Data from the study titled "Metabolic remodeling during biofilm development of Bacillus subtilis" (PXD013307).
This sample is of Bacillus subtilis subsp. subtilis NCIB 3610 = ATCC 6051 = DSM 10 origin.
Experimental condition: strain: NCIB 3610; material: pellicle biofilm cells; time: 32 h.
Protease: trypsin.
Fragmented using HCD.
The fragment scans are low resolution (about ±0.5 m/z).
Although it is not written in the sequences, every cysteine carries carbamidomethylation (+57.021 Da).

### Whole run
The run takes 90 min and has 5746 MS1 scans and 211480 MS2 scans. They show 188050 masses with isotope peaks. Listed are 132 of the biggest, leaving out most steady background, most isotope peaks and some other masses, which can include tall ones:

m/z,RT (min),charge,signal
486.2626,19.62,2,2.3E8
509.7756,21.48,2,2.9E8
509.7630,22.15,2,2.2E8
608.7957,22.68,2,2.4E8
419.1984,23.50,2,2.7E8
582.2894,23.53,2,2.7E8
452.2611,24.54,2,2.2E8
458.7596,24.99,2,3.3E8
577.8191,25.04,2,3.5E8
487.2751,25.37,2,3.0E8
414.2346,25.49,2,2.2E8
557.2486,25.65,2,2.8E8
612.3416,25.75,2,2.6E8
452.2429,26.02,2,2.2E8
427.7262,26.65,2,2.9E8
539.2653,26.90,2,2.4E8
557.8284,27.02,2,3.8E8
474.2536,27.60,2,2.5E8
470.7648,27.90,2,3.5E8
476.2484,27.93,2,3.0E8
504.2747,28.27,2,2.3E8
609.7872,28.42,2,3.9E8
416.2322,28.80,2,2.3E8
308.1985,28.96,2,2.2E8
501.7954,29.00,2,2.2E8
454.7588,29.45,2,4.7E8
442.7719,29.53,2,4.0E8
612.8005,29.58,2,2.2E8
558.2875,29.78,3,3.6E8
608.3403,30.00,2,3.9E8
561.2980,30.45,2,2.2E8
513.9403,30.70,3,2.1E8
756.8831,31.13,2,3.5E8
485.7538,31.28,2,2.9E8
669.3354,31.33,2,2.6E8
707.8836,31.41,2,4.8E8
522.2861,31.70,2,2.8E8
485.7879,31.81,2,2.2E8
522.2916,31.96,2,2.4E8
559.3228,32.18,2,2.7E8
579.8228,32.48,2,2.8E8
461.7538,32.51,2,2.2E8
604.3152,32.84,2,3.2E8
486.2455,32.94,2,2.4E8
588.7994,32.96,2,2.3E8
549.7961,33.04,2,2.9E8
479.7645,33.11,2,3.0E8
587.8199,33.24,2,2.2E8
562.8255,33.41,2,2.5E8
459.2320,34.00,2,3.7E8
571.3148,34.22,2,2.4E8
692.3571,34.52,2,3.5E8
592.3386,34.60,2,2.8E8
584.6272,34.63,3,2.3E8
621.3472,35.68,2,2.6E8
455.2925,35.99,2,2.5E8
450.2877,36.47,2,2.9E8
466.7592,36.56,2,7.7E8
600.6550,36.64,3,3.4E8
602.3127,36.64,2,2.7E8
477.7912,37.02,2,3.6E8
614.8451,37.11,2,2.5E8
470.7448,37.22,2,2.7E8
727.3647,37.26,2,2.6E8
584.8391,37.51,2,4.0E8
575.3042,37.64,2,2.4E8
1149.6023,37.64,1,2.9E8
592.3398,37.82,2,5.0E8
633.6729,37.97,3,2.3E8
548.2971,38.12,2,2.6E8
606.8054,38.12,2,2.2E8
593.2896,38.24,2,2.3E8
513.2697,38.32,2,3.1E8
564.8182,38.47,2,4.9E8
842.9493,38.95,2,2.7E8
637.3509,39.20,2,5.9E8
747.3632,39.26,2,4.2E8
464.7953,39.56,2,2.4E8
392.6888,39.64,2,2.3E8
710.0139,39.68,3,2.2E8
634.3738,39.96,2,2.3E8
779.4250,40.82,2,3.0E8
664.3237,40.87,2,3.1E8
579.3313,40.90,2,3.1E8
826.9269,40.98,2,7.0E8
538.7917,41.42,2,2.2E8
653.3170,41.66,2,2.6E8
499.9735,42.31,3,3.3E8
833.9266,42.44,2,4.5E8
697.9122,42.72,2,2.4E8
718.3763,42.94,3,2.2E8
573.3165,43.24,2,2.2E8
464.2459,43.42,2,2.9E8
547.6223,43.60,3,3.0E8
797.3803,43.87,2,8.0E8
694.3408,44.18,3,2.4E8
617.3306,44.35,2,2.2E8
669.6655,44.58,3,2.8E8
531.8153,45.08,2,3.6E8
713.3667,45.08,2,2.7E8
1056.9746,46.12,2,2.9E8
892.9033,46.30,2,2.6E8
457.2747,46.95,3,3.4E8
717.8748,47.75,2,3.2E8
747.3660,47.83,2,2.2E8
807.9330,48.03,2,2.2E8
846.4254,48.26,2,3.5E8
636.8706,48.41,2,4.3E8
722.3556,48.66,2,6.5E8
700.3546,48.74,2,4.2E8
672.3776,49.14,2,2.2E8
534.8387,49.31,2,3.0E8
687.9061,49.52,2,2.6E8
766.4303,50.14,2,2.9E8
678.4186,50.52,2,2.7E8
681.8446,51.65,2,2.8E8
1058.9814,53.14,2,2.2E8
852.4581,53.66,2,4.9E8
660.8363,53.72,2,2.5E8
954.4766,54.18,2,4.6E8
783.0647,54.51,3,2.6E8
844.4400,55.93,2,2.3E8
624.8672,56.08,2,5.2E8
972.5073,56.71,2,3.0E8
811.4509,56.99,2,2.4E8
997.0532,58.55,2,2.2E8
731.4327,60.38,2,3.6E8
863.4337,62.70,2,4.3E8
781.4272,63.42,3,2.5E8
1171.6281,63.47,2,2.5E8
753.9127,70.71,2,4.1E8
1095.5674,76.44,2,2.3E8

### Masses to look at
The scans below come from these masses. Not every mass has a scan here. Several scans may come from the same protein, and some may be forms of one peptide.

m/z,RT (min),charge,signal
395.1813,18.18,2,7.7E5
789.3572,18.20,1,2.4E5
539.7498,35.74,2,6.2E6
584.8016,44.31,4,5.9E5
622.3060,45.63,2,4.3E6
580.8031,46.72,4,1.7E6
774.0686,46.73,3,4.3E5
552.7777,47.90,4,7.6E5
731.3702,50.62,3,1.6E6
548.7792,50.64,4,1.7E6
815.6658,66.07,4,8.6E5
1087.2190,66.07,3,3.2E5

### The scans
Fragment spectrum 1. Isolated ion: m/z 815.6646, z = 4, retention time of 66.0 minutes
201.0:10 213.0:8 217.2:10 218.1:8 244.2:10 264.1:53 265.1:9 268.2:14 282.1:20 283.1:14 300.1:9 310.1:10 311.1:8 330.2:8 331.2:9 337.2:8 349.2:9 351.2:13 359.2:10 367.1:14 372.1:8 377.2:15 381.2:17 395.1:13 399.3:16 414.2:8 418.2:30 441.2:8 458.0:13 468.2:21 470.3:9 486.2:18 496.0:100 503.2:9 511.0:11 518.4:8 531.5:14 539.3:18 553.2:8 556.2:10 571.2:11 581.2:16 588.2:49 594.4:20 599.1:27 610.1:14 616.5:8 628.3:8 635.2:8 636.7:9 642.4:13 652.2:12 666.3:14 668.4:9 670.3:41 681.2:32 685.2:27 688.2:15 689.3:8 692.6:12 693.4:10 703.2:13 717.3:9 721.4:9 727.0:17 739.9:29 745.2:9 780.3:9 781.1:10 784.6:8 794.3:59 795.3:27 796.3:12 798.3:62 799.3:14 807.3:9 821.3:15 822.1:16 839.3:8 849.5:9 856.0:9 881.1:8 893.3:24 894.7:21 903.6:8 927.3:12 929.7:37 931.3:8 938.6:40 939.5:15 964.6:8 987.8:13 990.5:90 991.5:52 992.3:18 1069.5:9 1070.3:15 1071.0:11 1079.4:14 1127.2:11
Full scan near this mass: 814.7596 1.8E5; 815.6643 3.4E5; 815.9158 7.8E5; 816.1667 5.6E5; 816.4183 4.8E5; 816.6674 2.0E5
Fragment matches:
m/z 381.2: y3 +YAK
m/z 594.4: y5 +NV
m/z 681.2: y6 +S
m/z 794.3: y7 +I
m/z 893.3: y8 +V
m/z 990.5: y9 +P
m/z 496.0: y9++
m/z 458.0: b4
m/z 666.3: b11++
m/z 739.9: b12++ +F
m/z 821.3: b13++ +Y
m/z 938.6: b15++ +FS
m/z 588.2: b5-NH3
m/z 795.3: y7 isotope
m/z 991.5: y9 isotope
Assignment: AKEEFEEFLHAFYFSPPSIPVISNVYAK
Match probability: 99%

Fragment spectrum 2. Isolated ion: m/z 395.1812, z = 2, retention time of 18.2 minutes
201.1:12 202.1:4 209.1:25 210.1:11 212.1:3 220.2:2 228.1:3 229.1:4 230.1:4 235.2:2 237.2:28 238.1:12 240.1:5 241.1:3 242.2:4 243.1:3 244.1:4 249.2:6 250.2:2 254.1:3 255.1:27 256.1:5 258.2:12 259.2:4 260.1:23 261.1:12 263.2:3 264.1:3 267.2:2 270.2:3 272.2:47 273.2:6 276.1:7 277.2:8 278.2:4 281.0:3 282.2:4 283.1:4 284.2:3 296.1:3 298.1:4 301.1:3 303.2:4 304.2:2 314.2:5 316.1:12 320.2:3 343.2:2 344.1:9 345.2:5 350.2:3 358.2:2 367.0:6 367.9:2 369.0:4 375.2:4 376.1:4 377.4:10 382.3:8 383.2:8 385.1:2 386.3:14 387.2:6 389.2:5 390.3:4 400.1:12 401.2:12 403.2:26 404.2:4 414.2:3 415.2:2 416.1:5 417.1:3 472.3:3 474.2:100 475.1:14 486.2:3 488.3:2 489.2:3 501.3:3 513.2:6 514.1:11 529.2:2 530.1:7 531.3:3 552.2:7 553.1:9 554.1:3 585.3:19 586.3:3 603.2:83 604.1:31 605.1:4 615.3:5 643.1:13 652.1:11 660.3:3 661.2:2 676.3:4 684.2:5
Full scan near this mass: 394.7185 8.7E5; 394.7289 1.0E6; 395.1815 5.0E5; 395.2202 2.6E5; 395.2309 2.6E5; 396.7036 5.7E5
Fragment matches:
m/z 272.2: y2 +PR
m/z 403.2: y3 +M
m/z 474.2: y4 +A
m/z 603.2: y5 +E
m/z 316.1: b3 +DAE
m/z 255.1: y2-NH3
m/z 585.3: y5-H2O
m/z 386.3: p-H2O++
m/z 404.2: y3 isotope
m/z 475.1: y4 isotope
m/z 604.1: y5 isotope
Assignment: DAEAMPR
Match probability: 99%

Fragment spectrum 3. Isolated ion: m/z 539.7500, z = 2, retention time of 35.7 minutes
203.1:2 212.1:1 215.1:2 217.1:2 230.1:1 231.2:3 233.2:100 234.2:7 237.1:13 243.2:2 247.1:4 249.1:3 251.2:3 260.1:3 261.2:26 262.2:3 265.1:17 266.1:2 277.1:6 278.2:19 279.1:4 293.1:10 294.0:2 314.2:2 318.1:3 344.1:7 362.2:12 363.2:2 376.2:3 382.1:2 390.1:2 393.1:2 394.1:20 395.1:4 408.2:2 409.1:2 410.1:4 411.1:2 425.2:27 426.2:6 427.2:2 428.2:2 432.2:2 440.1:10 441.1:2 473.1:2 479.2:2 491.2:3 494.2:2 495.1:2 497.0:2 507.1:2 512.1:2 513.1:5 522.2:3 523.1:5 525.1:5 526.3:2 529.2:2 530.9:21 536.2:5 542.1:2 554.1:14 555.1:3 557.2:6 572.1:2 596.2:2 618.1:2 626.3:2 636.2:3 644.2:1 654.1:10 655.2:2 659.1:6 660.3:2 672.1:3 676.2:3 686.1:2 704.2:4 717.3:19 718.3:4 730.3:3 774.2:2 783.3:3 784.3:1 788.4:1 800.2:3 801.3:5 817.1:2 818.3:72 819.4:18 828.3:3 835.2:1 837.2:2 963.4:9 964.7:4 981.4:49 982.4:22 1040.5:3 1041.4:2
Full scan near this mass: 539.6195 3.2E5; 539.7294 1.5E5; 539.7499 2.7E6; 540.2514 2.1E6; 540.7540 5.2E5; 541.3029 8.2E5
Fragment matches:
m/z 278.2: y2 +MK
m/z 425.2: y3 +F
m/z 554.1: y4 +E
m/z 717.3: y5 +Y
m/z 818.3: y6 +T
m/z 981.4: y7 +Y
m/z 261.2: b2 +PY
m/z 362.2: b3 +T
m/z 525.1: b4 +Y
m/z 654.1: b5 +E
m/z 260.1: y2-H2O
m/z 408.2: y3-NH3
m/z 536.2: y4-H2O
m/z 800.2: y6-H2O
m/z 963.4: y7-H2O
m/z 344.1: b3-H2O
m/z 636.2: b5-H2O
m/z 783.3: b6-H2O
m/z 233.2: a2
m/z 530.9: p-H2O++
m/z 363.2: b3 isotope
m/z 426.2: y3 isotope
m/z 526.3: b4 isotope
m/z 555.1: y4 isotope
m/z 655.2: b5 isotope
m/z 718.3: y5 isotope
m/z 784.3: b6-H2O isotope
m/z 819.4: y6 isotope
m/z 982.4: y7 isotope
Assignment: PYTYEFMK
Match probability: 99%

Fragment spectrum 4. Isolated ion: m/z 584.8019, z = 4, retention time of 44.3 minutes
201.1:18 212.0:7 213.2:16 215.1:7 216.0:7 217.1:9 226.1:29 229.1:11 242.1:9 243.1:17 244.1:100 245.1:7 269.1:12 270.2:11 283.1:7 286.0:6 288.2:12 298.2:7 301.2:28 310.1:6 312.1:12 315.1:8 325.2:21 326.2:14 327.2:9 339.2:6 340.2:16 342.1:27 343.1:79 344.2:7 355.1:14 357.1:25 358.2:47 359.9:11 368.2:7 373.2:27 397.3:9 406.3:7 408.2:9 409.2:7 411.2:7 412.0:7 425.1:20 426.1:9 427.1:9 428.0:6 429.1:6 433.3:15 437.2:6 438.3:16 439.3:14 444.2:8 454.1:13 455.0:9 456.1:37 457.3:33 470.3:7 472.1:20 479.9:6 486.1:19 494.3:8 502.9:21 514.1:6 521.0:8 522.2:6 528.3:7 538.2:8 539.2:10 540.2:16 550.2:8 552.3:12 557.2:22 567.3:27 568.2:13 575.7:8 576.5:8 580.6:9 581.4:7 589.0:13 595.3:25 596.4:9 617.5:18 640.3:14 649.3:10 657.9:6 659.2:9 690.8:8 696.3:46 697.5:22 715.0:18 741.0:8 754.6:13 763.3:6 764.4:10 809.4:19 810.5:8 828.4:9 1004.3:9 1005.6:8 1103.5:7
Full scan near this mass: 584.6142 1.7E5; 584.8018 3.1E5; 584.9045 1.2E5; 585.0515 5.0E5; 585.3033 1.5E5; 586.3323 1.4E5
Fragment matches:
m/z 312.1: y2 +HR
m/z 425.1: y3 +I
m/z 213.2: y3++
m/z 538.2: y4 +L
m/z 595.3: y5 +G
m/z 298.2: y5++
m/z 696.3: y6 +T
m/z 809.4: y7 +L
m/z 540.2: y10++ +GNV
m/z 589.0: y11++ +P
m/z 617.5: y12++ +G
m/z 470.3: b4
m/z 438.3: b7++ +EFE
m/z 1004.3: b8 +E
m/z 502.9: b8++
m/z 1103.5: b9 +V
m/z 552.3: b9++
m/z 715.0: b13++
m/z 764.4: b14++ +V
m/z 596.4: y5 isotope
m/z 810.5: y7 isotope
Assignment: KGHM(+15.99)EFEEVGPGNVLTGLIHR
Match probability: 99%

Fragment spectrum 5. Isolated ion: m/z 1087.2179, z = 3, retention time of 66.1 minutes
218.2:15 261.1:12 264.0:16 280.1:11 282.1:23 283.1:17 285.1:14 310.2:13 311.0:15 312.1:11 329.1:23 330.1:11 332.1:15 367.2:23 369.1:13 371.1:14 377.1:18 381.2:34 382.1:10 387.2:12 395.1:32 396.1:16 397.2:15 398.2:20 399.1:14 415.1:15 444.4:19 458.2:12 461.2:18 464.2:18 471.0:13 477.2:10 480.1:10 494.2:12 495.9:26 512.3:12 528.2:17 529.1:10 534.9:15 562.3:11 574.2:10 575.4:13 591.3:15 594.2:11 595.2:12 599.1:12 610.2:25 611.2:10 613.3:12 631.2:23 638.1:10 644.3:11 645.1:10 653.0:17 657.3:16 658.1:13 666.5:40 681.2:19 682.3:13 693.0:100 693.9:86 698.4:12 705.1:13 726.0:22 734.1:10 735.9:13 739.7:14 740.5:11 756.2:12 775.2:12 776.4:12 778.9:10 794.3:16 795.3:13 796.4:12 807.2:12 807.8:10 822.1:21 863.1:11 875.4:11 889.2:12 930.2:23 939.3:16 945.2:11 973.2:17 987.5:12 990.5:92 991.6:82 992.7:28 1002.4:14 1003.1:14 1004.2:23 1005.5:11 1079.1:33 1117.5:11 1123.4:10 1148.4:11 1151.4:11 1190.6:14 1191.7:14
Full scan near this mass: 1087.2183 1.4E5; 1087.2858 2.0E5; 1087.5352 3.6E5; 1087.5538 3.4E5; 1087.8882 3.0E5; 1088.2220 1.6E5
Same neutral mass as scan 1, in a different charge state and at about the same time. Recurring here: that scan's b4, b11++, y3, y5, y6, y7 and y9.
Fragment matches:
m/z 218.2: y2 +AK
m/z 381.2: y3 +Y
m/z 480.1: y4 +V
m/z 594.2: y5 +N
m/z 681.2: y6 +S
m/z 794.3: y7 +I
m/z 990.5: y9 +PV
m/z 1190.6: y11 +SI
m/z 693.0: y13++ +PP
m/z 329.1: b3 +AKE
m/z 458.2: b4 +E
m/z 1123.4: b9
m/z 562.3: b9++
m/z 666.5: b11++ +HA
m/z 1079.1: b18++
m/z 382.1: y3 isotope
Assignment: AKEEFEEFLHAFYFSPPSIPVISNVYAK
Match probability: 99%

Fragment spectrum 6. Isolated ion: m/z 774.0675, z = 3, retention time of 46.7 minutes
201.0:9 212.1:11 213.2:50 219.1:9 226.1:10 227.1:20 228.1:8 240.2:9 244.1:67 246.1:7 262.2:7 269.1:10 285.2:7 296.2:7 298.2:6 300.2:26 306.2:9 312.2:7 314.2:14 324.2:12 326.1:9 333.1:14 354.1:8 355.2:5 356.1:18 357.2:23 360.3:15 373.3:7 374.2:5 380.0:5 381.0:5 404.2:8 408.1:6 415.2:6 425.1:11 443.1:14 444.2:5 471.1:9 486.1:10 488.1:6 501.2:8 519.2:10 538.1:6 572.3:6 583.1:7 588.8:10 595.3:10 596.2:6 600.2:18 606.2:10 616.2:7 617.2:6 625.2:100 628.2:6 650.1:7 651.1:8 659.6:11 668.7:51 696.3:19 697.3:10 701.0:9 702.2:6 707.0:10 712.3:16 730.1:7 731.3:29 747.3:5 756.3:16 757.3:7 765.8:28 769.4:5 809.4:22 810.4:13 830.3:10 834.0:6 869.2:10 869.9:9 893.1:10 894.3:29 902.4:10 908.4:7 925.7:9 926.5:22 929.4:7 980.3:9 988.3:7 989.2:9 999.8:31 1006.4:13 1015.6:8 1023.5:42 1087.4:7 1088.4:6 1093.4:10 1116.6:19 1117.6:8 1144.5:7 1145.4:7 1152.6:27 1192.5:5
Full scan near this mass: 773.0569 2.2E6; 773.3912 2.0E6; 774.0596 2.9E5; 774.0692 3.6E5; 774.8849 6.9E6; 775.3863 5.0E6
Relative to scan 4, the neutral mass is about 16.00 Da lighter. Shared peaks include that scan's y2, y3, y3++, y5, y6, y7 and y11++. Shifted by that mass, divided by the ion's charge: that scan's b9 to 1087.4, b13++ to 707.0, b14++ to 756.3.
Fragment matches:
m/z 312.2: y2 +HR
m/z 425.1: y3 +I
m/z 213.2: y3++
m/z 595.3: y5 +GL
m/z 696.3: y6 +T
m/z 809.4: y7 +L
m/z 908.4: y8 +V
m/z 588.8: y11++ +PGN
m/z 869.9: y16++
m/z 999.8: y18++ +ME
m/z 1087.4: b9
m/z 1144.5: b10 +G
m/z 650.1: b12++ +PG
m/z 707.0: b13++ +N
m/z 756.3: b14++ +V
m/z 306.2: b3-NH3
m/z 697.3: y6 isotope
m/z 810.4: y7 isotope
Assignment: KGHMEFEEVGPGNVLTGLIHR
Match probability: 99%

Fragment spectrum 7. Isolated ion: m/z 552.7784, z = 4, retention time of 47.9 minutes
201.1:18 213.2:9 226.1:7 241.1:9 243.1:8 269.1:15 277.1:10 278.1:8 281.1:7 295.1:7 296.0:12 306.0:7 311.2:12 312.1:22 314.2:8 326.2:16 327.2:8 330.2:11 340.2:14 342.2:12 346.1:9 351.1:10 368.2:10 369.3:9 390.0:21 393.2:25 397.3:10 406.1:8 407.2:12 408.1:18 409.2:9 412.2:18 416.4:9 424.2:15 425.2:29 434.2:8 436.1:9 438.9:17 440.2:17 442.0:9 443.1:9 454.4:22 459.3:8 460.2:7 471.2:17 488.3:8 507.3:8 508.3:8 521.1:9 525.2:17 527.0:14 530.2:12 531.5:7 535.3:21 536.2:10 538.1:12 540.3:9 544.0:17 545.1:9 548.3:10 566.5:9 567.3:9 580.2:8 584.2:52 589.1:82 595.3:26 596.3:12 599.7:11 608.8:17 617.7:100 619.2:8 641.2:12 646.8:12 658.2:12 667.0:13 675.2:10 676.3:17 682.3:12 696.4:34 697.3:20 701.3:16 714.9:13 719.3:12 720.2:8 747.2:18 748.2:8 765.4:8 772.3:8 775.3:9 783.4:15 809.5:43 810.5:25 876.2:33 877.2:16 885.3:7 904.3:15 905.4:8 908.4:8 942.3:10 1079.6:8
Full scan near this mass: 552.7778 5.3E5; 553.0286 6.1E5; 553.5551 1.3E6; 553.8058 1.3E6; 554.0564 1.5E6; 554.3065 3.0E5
Against scan 4, the neutral mass is about 128.09 Da lighter. Recurring here: scan 4's y2, y3, y5, y6, y7, y10++, y11++ and y12++. Moved by the same mass: that scan's b8 to 876.2 (b7 here).
Fragment matches:
m/z 312.1: y2 +HR
m/z 425.2: y3 +I
m/z 595.3: y5 +GL
m/z 696.4: y6 +T
m/z 809.5: y7 +L
m/z 908.4: y8 +V
m/z 1079.6: y10 +GN
m/z 540.3: y10++
m/z 589.1: y11++ +P
m/z 617.7: y12++ +G
m/z 667.0: y13++ +V
m/z 471.2: b4
m/z 747.2: b6 +FE
m/z 876.2: b7 +E
m/z 295.1: y2-NH3
m/z 407.2: y3-H2O
m/z 408.1: y3-NH3
m/z 314.2: a3
m/z 596.3: y5 isotope
m/z 697.3: y6 isotope
m/z 748.2: b6 isotope
m/z 810.5: y7 isotope
m/z 877.2: b7 isotope
Assignment: GHM(+15.99)EFEEVGPGNVLTGLIHR
Match probability: 99%

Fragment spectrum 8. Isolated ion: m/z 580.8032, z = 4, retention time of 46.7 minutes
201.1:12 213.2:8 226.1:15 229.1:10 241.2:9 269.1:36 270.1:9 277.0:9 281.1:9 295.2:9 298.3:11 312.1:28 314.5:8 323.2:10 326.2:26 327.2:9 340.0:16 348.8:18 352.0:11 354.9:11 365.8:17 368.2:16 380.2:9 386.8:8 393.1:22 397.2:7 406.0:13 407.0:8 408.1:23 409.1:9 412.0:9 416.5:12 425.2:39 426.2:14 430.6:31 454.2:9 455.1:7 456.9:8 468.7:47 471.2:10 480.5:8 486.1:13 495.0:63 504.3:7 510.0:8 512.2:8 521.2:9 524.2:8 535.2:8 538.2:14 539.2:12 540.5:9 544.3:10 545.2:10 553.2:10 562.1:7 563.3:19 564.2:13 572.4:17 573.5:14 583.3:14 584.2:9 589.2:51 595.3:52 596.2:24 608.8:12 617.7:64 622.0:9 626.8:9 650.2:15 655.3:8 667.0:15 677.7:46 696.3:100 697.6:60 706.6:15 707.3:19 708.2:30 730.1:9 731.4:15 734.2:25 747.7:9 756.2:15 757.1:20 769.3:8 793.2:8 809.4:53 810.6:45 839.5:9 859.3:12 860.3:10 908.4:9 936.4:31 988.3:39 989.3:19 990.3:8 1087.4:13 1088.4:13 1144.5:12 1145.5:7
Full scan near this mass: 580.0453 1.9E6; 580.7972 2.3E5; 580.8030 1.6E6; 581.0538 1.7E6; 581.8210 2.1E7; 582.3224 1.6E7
The same neutral mass as scan 6, in a different charge state and at about the same time. Shared peaks include that scan's y2, y3, y3++, y5, y6, y7, y8 and y11++.
Fragment matches:
m/z 312.1: y2 +HR
m/z 425.2: y3 +I
m/z 213.2: y3++
m/z 538.2: y4 +L
m/z 595.3: y5 +G
m/z 298.3: y5++
m/z 696.3: y6 +T
m/z 348.8: y6++
m/z 809.4: y7 +L
m/z 908.4: y8 +V
m/z 540.5: y10++ +GN
m/z 589.2: y11++ +P
m/z 617.7: y12++ +G
m/z 667.0: y13++ +V
m/z 323.2: b3 +KGH
m/z 454.2: b4 +M
m/z 583.3: b5 +E
m/z 859.3: b7 +FE
m/z 430.6: b7++
m/z 988.3: b8 +E
m/z 495.0: b8++
m/z 1087.4: b9 +V
m/z 544.3: b9++
m/z 1144.5: b10 +G
m/z 756.2: b14++
m/z 521.2: y4-NH3
m/z 731.4: y14++ or y20+++
m/z 426.2: y3 isotope
m/z 596.2: y5 isotope
m/z 989.3: b8 isotope
m/z 1145.5: b10 isotope
Assignment: KGHMEFEEVGPGNVLTGLIHR
Match probability: 99%

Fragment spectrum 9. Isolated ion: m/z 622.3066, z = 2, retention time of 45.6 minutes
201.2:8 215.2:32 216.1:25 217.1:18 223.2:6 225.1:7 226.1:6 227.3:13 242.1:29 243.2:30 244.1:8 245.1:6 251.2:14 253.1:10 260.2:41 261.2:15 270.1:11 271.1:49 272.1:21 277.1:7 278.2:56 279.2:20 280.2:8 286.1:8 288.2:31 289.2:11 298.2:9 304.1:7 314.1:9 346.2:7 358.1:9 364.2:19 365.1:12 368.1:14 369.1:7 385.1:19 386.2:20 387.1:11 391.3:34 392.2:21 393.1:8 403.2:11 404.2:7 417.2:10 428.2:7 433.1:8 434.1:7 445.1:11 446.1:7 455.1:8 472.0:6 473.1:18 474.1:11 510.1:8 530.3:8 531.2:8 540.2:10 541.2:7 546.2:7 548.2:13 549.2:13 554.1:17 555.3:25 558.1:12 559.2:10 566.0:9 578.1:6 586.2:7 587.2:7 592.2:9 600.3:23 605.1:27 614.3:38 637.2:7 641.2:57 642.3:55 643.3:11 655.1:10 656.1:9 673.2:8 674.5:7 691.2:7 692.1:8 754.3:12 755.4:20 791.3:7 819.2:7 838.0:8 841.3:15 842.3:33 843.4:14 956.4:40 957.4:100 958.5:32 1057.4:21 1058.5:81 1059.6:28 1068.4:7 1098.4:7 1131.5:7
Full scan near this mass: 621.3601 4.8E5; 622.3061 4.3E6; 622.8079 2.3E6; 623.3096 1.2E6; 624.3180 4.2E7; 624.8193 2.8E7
Fragment matches:
m/z 278.2: y2 +MK
m/z 391.3: y3 +L
m/z 554.1: y4 +Y
m/z 641.2: y5 +S
m/z 754.3: y6 +I
m/z 841.3: y7 +S
m/z 956.4: y8 +D
m/z 1057.4: y9 +T
m/z 288.2: b2 +WT
m/z 403.2: b3 +D
m/z 270.1: b2-H2O
m/z 385.1: b3-H2O
m/z 472.0: b4-H2O
m/z 260.2: a2 or y2-H2O
Assignment: WTDSISYLMK
Match probability: 99%

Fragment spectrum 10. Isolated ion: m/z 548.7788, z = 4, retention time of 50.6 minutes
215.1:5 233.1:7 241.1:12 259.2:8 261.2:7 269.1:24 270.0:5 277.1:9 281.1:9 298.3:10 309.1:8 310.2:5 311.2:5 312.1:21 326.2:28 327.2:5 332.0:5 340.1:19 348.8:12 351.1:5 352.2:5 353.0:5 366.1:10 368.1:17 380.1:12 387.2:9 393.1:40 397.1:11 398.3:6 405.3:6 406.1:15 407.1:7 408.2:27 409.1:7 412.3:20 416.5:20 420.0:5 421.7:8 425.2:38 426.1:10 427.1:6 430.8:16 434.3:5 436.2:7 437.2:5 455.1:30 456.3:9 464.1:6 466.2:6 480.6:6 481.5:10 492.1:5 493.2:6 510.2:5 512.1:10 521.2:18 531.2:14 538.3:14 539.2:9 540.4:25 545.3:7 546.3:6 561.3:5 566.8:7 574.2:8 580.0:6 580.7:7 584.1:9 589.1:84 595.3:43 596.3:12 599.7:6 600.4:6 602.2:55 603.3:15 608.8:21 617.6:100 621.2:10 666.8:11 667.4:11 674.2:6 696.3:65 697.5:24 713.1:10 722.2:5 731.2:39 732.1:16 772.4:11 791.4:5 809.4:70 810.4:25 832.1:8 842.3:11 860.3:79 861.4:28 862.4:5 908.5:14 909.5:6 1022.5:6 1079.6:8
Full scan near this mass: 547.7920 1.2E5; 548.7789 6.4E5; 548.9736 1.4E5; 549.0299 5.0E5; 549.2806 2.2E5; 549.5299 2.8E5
Relative to scan 7, this peptide measures about 16.00 Da lighter. The peaks in common include that scan's y5, y6, y7, y8, y10, y10++, y11++ and y12++. Moved by the same mass: that scan's b4 to 455.1, b6 to 731.2, b7 to 860.3.
Fragment matches:
m/z 312.1: y2 +HR
m/z 425.2: y3 +I
m/z 538.3: y4 +L
m/z 595.3: y5 +G
m/z 298.3: y5++
m/z 696.3: y6 +T
m/z 348.8: y6++
m/z 809.4: y7 +L
m/z 908.5: y8 +V
m/z 1022.5: y9 +N
m/z 1079.6: y10 +G
m/z 540.4: y10++
m/z 589.1: y11++ +P
m/z 393.1: y11+++
m/z 617.6: y12++ +G
m/z 326.2: b3 +GHM
m/z 455.1: b4 +E
m/z 602.2: b5 +F
m/z 731.2: b6 +E
m/z 366.1: b6++
m/z 860.3: b7 +E
m/z 430.8: b7++
m/z 408.2: y3-NH3
m/z 791.4: y7-H2O
m/z 842.3: b7-H2O
m/z 531.2: y15+++ or y10-H2O++
m/z 666.8: y13++ or y18+++
m/z 409.1: y3-NH3 isotope
m/z 426.1: y3 isotope
m/z 456.3: b4 isotope
m/z 596.3: y5 isotope
m/z 603.3: b5 isotope
m/z 697.5: y6 isotope
m/z 732.1: b6 isotope
m/z 810.4: y7 isotope
m/z 861.4: b7 isotope
m/z 909.5: y8 isotope
Assignment: GHMEFEEVGPGNVLTGLIHR
Match probability: 99%

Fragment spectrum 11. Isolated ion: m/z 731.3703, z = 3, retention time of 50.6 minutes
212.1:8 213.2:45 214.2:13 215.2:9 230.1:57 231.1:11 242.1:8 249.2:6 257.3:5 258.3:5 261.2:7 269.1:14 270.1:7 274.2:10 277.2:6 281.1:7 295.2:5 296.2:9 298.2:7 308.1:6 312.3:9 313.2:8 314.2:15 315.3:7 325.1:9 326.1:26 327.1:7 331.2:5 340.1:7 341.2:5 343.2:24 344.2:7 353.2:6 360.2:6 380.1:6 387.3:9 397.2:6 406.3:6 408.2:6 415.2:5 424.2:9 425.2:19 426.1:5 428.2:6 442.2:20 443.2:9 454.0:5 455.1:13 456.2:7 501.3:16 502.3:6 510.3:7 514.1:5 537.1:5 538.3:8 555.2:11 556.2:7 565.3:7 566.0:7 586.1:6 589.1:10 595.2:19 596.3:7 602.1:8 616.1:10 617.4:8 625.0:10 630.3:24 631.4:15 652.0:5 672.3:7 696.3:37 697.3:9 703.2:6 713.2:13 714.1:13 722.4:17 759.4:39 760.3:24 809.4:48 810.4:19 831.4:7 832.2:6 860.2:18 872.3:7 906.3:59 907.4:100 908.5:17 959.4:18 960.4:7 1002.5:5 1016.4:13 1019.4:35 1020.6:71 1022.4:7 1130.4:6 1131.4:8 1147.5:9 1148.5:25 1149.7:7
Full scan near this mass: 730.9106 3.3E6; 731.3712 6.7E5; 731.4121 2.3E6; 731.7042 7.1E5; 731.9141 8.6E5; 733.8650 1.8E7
The same neutral mass as scan 10, in a different charge state and at about the same time. Recurring here: scan 10's y3, y4, y5, y6, y7, y9, y11++ and y12++.
Fragment matches:
m/z 312.3: y2 +HR
m/z 425.2: y3 +I
m/z 213.2: y3++
m/z 538.3: y4 +L
m/z 595.2: y5 +G
m/z 696.3: y6 +T
m/z 809.4: y7 +L
m/z 1022.4: y9 +NV
m/z 589.1: y11++ +PG
m/z 617.4: y12++ +G
m/z 326.1: b3 +GHM
m/z 455.1: b4 +E
m/z 602.1: b5 +F
m/z 860.2: b7 +EE
m/z 959.4: b8 +V
m/z 1016.4: b9 +G
m/z 308.1: b3-H2O
m/z 713.2: b6-H2O
m/z 426.1: y3 isotope
m/z 596.3: y5 isotope
m/z 697.3: y6 isotope
m/z 810.4: y7 isotope
m/z 960.4: b8 isotope
Assignment: GHMEFEEVGPGNVLTGLIHR
Match probability: 99%

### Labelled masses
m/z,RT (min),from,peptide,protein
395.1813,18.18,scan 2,DAEAMPR,pksC
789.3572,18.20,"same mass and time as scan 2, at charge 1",DAEAMPR,pksC
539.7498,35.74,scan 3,PYTYEFMK,pksC
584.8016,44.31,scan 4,KGHM(+15.99)EFEEVGPGNVLTGLIHR,pksC
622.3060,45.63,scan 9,WTDSISYLMK,pksC
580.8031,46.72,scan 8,KGHMEFEEVGPGNVLTGLIHR,pksC
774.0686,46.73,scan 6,KGHMEFEEVGPGNVLTGLIHR,pksC
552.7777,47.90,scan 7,GHM(+15.99)EFEEVGPGNVLTGLIHR,pksC
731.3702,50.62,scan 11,GHMEFEEVGPGNVLTGLIHR,pksC
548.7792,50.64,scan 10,GHMEFEEVGPGNVLTGLIHR,pksC
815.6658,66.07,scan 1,AKEEFEEFLHAFYFSPPSIPVISNVYAK,pksC
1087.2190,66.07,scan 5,AKEEFEEFLHAFYFSPPSIPVISNVYAK,pksC

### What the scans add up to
- Scans 1, 2, 3, 4, 5, 6, 7, 8, 9, 10 and 11: 6 peptides of Polyketide biosynthesis malonyl CoA-acyl carrier protein transacylase PksC (pksC, O34825). These scans cover residues 200-235, 248-278 and 282-288 of its 288 residues.